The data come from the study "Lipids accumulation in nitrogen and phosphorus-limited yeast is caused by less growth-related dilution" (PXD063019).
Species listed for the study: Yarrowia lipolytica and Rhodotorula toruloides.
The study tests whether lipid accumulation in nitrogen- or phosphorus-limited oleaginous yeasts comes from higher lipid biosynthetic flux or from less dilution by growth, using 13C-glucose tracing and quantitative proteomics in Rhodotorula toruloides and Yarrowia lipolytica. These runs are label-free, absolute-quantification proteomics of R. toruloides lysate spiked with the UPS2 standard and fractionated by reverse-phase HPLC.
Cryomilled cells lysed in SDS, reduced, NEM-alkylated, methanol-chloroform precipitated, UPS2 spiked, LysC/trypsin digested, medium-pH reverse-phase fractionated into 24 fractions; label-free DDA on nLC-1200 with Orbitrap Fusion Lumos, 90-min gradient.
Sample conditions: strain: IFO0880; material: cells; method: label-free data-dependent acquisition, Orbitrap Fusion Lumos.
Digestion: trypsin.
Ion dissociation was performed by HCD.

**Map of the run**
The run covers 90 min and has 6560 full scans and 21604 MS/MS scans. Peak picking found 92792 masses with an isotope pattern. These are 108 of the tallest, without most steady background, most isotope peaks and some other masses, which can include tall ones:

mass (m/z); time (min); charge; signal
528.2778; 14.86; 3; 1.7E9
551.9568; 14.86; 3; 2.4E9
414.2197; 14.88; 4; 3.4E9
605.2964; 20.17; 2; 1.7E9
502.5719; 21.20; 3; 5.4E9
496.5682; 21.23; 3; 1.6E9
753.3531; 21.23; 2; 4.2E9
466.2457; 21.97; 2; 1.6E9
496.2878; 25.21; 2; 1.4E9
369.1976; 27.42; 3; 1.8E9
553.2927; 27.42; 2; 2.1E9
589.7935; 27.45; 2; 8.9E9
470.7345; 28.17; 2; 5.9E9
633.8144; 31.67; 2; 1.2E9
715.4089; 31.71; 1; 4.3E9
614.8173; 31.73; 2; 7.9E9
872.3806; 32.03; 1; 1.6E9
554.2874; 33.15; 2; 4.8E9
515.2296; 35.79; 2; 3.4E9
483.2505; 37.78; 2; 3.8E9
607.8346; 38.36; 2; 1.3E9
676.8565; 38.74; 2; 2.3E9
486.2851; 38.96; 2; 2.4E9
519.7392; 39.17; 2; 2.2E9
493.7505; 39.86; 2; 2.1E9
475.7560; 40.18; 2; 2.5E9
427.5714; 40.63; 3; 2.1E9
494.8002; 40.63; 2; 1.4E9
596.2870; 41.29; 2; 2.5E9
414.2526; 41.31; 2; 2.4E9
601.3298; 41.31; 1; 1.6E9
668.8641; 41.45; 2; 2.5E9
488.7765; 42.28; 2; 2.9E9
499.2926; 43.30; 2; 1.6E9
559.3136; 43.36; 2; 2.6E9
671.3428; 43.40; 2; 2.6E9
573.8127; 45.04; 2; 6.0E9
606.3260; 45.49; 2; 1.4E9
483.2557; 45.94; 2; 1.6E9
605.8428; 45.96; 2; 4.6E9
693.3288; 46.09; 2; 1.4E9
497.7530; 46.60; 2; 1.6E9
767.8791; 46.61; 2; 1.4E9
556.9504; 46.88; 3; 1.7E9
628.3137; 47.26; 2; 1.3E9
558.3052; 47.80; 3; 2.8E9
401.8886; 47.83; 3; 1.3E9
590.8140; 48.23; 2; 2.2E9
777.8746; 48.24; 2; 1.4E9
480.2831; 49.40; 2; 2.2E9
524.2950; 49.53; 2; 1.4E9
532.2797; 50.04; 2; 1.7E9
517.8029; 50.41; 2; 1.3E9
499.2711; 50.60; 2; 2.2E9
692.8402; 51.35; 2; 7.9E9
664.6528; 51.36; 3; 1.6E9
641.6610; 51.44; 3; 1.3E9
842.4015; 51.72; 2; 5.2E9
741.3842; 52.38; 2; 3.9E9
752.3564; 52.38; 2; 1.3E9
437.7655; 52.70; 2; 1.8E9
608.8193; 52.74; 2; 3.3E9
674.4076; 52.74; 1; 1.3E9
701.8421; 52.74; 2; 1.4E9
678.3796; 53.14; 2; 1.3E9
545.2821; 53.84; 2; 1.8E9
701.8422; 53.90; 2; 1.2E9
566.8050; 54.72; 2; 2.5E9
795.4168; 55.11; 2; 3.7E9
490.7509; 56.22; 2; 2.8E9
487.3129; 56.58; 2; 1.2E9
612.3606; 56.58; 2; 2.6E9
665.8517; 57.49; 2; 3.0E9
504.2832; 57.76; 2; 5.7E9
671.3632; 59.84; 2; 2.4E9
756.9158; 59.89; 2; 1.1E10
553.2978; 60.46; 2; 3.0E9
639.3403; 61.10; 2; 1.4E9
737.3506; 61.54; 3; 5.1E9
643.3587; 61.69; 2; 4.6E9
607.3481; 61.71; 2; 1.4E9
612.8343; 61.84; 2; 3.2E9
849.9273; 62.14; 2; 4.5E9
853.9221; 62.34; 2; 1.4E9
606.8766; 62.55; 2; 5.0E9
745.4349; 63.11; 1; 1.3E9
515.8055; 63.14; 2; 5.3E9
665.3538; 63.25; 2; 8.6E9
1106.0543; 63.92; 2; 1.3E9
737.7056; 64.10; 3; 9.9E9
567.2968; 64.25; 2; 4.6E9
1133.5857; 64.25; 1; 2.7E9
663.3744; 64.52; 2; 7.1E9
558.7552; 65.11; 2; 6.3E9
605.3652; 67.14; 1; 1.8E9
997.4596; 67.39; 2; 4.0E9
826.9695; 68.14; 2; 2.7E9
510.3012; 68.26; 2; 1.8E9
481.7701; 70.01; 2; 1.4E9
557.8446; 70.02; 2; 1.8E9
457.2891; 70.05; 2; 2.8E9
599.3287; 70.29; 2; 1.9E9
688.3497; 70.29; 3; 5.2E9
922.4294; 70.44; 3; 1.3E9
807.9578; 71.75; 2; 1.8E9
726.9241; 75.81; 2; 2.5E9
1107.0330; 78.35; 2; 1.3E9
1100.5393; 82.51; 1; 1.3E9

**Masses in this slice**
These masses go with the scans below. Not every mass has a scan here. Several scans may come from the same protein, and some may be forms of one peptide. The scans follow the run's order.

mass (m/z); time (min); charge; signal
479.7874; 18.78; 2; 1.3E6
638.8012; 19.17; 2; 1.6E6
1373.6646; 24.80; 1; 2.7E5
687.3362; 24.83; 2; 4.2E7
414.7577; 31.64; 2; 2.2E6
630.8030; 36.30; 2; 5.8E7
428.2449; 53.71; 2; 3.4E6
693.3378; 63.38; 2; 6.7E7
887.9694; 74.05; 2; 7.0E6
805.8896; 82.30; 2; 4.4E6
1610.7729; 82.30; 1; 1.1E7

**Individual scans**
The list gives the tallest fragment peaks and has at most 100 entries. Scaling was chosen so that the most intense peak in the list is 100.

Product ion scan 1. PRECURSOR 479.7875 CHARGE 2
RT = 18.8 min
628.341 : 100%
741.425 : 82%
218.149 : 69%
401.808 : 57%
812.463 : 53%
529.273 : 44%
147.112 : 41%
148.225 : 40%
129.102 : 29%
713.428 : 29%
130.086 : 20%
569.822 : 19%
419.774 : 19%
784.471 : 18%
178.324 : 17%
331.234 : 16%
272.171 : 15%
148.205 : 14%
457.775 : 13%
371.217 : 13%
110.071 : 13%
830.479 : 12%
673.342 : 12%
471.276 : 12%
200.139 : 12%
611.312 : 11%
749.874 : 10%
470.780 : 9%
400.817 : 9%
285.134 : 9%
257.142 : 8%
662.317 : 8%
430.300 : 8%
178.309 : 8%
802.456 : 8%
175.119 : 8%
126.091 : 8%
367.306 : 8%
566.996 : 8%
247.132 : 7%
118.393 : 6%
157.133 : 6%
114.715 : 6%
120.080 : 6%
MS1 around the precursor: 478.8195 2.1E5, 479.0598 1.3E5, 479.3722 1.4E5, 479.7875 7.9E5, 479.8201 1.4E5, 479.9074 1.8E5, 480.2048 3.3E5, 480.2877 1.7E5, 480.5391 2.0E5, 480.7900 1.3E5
Top candidate: RTAAEVIAK
Confidence: fairly high, 90%
Protein: Cryptic loci regulator 2 N-terminal domain-containing protein (FGENESH: predicted gene_3.245, A0A0K3CAM8)
Labelled peaks:
129.102 → y1-H2O
130.086 → y1-NH3
147.112 → y1
200.139 → y2-H2O
218.149 → y2
331.234 → y3
371.217 → b7^2+
430.300 → y4
470.780 → prec-H2O^2+
471.276 → prec-NH3^2+
529.273 → b5
611.312 → b6-NH3
628.341 → b6
713.428 → a7
741.425 → b7
784.471 → a8
812.463 → b8

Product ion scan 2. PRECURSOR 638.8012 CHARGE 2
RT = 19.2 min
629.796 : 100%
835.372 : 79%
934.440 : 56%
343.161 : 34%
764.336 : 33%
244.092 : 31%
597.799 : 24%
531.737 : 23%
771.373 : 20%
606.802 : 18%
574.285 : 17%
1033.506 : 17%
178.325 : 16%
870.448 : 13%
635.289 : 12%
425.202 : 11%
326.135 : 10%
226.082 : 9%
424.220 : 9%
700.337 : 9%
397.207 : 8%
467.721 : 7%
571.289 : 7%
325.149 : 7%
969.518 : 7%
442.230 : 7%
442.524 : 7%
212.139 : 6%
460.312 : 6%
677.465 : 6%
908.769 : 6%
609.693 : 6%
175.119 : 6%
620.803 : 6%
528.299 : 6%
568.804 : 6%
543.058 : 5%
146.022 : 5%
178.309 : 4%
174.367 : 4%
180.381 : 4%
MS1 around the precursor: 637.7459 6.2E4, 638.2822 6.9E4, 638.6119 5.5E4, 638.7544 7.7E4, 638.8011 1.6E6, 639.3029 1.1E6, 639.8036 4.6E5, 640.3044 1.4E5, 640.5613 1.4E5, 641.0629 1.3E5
Top candidate: QDVVAEM[Oxidation]NAQR
Confidence: high, 99%
Protein: Pre-mRNA-splicing factor SYF2 (RHTO0S_15e04478g, A0A061BJ84)
Labelled peaks:
175.119 → y1
226.082 → b2-H2O
244.092 → b2
325.149 → b3-H2O
326.135 → b3-NH3
343.161 → b3
424.220 → b4-H2O
425.202 → b4-NH3
442.230 → b4
467.721 → y8^2+
606.802 → prec-CH4SO^2+
629.796 → prec-H2O^2+
635.289 → y5
700.337 → y6-CH4SO
764.336 → y6
771.373 → y7-CH4SO
835.372 → y7
934.440 → y8
1033.506 → y9

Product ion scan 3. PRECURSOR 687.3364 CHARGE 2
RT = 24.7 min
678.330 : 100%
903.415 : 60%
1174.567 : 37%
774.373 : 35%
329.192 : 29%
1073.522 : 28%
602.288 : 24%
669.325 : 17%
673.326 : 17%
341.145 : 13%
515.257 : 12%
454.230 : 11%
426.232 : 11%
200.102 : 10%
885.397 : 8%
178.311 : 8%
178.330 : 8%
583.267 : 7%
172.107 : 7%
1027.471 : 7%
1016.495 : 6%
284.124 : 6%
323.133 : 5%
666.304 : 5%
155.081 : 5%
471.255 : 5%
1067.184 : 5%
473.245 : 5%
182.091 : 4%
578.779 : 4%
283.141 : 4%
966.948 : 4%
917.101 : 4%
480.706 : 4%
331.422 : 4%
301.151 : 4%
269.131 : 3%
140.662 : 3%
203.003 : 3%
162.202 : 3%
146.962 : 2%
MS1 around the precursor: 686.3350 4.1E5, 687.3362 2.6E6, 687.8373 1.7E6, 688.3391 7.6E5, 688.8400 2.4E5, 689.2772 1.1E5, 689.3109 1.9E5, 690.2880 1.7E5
Top candidate: QATGIETASGEPGR
Confidence: high, 99%
Protein: Large ribosomal subunit protein uL11m (AAT19DRAFT_10161, A0A2T0A002)
Labelled peaks:
155.081 → internal PG
172.107 → a2
182.091 → b2-H2O
200.102 → b2
283.141 → b3-H2O
284.124 → b3-NH3
301.151 → b3
329.192 → y3
341.145 → b4-NH3
454.230 → b5-NH3
471.255 → b5
515.257 → y5
578.779 → y12-H2O^2+
583.267 → b6-NH3
602.288 → y6
673.326 → y7
678.330 → prec-H2O^2+
774.373 → y8
885.397 → y9-H2O
903.415 → y9
1016.495 → y10
1027.471 → b11-H2O
1073.522 → y11
1174.567 → y12

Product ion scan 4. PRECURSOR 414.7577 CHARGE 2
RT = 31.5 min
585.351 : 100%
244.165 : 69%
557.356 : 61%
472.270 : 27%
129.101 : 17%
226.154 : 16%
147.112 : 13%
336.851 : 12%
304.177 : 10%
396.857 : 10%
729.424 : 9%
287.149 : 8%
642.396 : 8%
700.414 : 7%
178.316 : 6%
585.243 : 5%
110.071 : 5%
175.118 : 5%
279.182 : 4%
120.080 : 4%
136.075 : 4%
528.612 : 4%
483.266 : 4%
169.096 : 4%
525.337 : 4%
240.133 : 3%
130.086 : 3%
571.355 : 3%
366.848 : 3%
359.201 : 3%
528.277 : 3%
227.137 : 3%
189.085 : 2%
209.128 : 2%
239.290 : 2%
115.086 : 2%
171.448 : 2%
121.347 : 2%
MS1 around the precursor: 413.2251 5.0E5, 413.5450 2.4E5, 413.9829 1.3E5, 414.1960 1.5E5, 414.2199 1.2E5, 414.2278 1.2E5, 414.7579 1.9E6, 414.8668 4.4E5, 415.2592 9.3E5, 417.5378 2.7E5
Top candidate: FRPAIPK
Confidence: low, 55%
Protein: FGENESH: predicted gene_2.320 protein (FGENESH: predicted gene_2.320, A0A0K3C9V4), if the peptide is right
Labelled peaks:
120.080 → Imm-F
129.101 → y1-H2O
130.086 → y1-NH3
147.112 → y1
169.096 → internal PA
226.154 → y2-H2O
227.137 → y2-NH3
244.165 → y2
287.149 → b2-NH3
304.177 → b2
472.270 → b4
525.337 → y5
557.356 → a5
585.351 → b5

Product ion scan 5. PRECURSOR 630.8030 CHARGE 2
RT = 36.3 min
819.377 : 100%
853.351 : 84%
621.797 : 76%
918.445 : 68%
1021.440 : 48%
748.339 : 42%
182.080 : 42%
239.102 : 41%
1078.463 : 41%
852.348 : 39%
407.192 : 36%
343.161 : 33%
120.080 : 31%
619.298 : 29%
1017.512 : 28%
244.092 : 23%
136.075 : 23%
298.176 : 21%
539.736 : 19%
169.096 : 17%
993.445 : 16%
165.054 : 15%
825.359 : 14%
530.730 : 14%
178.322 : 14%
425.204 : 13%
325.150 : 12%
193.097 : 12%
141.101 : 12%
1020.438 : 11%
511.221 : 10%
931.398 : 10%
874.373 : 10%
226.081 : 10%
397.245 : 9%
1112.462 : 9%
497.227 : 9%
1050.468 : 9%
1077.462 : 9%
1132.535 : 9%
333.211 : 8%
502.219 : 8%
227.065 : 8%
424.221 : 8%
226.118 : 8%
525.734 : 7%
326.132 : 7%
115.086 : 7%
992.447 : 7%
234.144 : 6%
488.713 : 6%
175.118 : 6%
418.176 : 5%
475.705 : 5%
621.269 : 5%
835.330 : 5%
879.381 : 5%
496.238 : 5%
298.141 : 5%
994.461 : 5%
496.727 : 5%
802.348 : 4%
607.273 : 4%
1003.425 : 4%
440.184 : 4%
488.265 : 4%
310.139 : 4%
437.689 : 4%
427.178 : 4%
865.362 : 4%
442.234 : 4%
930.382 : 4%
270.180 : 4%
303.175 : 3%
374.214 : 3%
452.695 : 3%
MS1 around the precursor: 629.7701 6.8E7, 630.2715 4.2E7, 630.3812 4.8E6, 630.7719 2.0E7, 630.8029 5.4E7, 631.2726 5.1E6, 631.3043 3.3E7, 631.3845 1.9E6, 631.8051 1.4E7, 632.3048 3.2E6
Relative to scan 2, this peptide measures about 16.00 Da lighter. Recurring here: that scan's b2, b3, b4 and y1. Moved by the same mass: that scan's y5 to 619.298, y6 to 748.339, y7 to 819.377, y8 to 918.445, y9 to 1017.512.
Top candidate: QDVVAEMNAQR
Confidence: high, 99%
Protein: Pre-mRNA-splicing factor SYF2 (RHTO0S_15e04478g, A0A061BJ84)
Labelled peaks:
175.118 → y1
226.081 → b2-H2O
227.065 → b2-NH3
244.092 → b2
270.180 → internal VVA
303.175 → y2
325.150 → b3-H2O
326.132 → b3-NH3
343.161 → b3
374.214 → y3
424.221 → b4-H2O
425.204 → b4-NH3
442.234 → b4
496.238 → b5-NH3
619.298 → y5
621.797 → prec-H2O^2+
748.339 → y6
802.348 → y7-NH3
819.377 → y7
918.445 → y8
1017.512 → y9
1132.535 → y10

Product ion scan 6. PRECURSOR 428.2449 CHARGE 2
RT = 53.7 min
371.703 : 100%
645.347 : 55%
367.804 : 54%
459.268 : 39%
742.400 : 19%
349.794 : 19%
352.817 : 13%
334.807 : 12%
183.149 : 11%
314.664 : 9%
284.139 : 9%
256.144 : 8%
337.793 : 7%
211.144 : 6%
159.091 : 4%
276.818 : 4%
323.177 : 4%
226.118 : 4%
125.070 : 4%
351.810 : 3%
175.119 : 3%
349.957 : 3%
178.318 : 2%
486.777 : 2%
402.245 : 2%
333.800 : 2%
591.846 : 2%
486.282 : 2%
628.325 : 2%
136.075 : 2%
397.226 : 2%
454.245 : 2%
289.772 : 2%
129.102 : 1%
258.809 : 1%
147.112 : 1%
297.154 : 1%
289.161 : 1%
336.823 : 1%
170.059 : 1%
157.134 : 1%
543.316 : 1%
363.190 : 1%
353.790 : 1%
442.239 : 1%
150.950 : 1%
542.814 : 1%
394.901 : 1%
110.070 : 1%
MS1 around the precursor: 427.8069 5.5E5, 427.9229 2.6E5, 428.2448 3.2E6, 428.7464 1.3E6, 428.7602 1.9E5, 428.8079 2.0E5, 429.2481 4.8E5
Top candidate: LPWGLNR
Confidence: high, 99%
Protein: 60S ribosomal protein L36 (FGENESH: predicted gene_11.77, A0A061B474)
Labelled peaks:
159.091 → Imm-W
175.119 → y1
183.149 → a2
211.144 → b2
256.144 → internal PW-CO
284.139 → internal PW
289.161 → y2
314.664 → y5-NH3^2+
323.177 → y5^2+
363.190 → y6-NH3^2+
371.703 → y6^2+
397.226 → b3
402.245 → y3
442.239 → y4-NH3
454.245 → b4
459.268 → y4
628.325 → y5-NH3
645.347 → y5
742.400 → y6

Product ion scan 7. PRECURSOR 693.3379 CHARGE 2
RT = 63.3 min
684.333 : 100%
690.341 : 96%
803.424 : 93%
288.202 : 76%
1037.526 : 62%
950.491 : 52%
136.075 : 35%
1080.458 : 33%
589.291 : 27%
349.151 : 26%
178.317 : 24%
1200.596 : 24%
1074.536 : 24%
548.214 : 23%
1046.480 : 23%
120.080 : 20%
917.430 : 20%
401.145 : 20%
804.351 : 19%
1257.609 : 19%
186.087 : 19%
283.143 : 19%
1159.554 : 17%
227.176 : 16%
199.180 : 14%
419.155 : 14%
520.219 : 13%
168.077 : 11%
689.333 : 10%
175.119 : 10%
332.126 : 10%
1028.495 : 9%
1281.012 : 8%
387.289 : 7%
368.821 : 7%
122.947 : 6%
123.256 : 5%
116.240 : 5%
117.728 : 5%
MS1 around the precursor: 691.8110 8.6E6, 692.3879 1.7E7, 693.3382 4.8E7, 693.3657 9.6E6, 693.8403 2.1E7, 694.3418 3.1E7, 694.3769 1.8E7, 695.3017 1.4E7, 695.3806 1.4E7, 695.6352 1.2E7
Top candidate: QGYSFLTADDIR
Confidence: high, 99%
Protein: FGENESH: predicted gene_2.320 protein (FGENESH: predicted gene_2.320, A0A0K3C9V4)
Labelled peaks:
120.080 → Imm-F
136.075 → Imm-Y
168.077 → b2-H2O
175.119 → y1
186.087 → b2
288.202 → y2
332.126 → b3-NH3
349.151 → b3
419.155 → b4-NH3
589.291 → y5
684.333 → prec-H2O^2+
690.341 → y6
803.424 → y7
950.491 → y8
1037.526 → y9
1080.458 → b10-H2O
1200.596 → y10
1257.609 → y11
Apparently also in the isolation window: LLIEIDADSGPSR [z=2] - b2 227.176, y8 804.351, y9 917.430, y10 1046.480, y11 1159.554

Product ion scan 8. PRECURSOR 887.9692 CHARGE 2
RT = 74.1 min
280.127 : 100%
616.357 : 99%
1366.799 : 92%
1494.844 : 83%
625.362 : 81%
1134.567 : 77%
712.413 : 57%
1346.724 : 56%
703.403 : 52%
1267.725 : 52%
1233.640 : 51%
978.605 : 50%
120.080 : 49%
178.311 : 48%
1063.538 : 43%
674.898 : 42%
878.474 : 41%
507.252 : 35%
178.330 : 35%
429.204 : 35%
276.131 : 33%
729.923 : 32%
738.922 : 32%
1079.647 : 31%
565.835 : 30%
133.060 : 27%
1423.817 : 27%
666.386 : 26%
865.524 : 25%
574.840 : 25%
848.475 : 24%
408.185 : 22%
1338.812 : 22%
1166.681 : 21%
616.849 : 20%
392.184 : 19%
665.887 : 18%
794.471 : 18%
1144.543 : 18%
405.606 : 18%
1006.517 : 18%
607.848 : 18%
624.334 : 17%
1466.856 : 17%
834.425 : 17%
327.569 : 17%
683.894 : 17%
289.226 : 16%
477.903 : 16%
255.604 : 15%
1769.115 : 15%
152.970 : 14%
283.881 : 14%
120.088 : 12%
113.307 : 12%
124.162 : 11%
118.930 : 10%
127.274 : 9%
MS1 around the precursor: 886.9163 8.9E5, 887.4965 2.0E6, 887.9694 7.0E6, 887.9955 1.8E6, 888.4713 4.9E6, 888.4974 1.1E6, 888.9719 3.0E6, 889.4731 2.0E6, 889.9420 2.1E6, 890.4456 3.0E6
Top candidate: AGSNVIVAGTALFGASDPK
Confidence: fairly high, 90%
Protein: Ribulose-phosphate 3-epimerase (FGENESH: predicted gene_8.496, A0A0K3CK46)
Labelled peaks:
120.080 → Imm-F
276.131 → internal FGA
429.204 → b5
624.334 → b7-NH3
834.425 → y8
1006.517 → y10
1063.538 → y11
1134.567 → y12
1233.640 → y13
1346.724 → y14

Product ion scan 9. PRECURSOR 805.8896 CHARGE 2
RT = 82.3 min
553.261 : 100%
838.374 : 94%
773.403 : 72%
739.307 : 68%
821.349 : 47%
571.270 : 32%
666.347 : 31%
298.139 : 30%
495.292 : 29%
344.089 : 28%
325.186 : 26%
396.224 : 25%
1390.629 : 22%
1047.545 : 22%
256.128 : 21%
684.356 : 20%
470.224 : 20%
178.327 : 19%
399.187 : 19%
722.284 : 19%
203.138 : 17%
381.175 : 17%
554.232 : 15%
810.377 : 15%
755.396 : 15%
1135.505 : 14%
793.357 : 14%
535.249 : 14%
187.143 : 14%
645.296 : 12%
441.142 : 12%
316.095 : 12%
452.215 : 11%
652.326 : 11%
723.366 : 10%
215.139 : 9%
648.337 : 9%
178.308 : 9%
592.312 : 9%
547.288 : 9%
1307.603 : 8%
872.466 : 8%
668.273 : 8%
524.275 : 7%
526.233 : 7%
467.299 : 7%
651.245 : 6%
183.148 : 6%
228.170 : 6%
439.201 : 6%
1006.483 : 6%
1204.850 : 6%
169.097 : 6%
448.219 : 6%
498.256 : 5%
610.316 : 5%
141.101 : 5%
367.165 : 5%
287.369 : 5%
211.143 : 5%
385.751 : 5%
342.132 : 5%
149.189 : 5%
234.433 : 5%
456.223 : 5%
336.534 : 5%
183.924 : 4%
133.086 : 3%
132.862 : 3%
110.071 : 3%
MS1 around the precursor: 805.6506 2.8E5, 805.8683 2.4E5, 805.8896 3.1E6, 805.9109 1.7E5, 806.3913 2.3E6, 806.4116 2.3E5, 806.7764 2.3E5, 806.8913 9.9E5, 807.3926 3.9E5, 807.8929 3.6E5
Top candidate: DC[Nethylmaleimide]PLNAVPAETATIA
Confidence: high, 99%
Protein: BY PROTMAP: gi|647395273|emb|CDR36563.1| RHTO0S02e03840g1_1 [Rhodosporidium toruloides] (FGENESH: predicted gene_8.389, A0A0K3CI80)
Labelled peaks:
141.101 → internal PA-CO
169.097 → internal PA
183.148 → internal PL-CO
187.143 → internal TI-CO
203.138 → y2
211.143 → internal PL
215.139 → internal TI
298.139 → internal PAE
316.095 → a2
325.186 → internal PLN
344.089 → b2
396.224 → internal PLNA
399.187 → internal PAET
439.201 → internal C[Nethylmaleimide]PL
441.142 → b3
470.224 → internal PAETA
495.292 → internal PLNAV
526.233 → a4
554.232 → b4
571.270 → internal PAETAT
651.245 → b5-NH3
668.273 → b5
722.284 → b6-NH3
739.307 → b6
755.396 → y8-H2O
773.403 → y8
810.377 → a7
821.349 → b7-NH3
838.374 → b7
872.466 → y9
1006.483 → b9
1135.505 → b10
1307.603 → b12
1390.629 → b13-H2O

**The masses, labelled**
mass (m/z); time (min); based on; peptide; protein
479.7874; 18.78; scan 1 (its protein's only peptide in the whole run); RTAAEVIAK; Cryptic loci regulator 2 N-terminal domain-containing protein (A0A0K3CAM8) (rests on one peptide)
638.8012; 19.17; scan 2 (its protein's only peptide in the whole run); QDVVAEM[Oxidation]NAQR; Pre-mRNA-splicing factor SYF2 (A0A061BJ84) (rests on one peptide)
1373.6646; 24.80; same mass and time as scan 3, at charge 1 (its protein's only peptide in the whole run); QATGIETASGEPGR; Large ribosomal subunit protein uL11m (A0A2T0A002) (rests on one peptide)
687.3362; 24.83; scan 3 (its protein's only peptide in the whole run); QATGIETASGEPGR; Large ribosomal subunit protein uL11m (A0A2T0A002) (rests on one peptide)
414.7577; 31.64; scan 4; FRPAIPK (uncertain); FGENESH: predicted gene_2.320 protein (A0A0K3C9V4), if the peptide is right
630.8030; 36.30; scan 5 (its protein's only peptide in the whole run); QDVVAEMNAQR; Pre-mRNA-splicing factor SYF2 (A0A061BJ84) (rests on one peptide)
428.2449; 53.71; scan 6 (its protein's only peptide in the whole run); LPWGLNR; 60S ribosomal protein L36 (A0A061B474) (rests on one peptide)
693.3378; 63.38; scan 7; QGYSFLTADDIR; FGENESH: predicted gene_2.320 protein (A0A0K3C9V4)
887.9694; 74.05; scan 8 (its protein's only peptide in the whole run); AGSNVIVAGTALFGASDPK; Ribulose-phosphate 3-epimerase (A0A0K3CK46) (rests on one peptide)
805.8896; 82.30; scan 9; DC[Nethylmaleimide]PLNAVPAETATIA; BY PROTMAP: gi|647395273|emb|CDR36563.1| RHTO0S02e03840g1_1 [Rhodosporidium toruloides] (A0A0K3CI80)
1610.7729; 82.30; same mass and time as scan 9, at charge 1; DC[Nethylmaleimide]PLNAVPAETATIA; BY PROTMAP: gi|647395273|emb|CDR36563.1| RHTO0S02e03840g1_1 [Rhodosporidium toruloides] (A0A0K3CI80)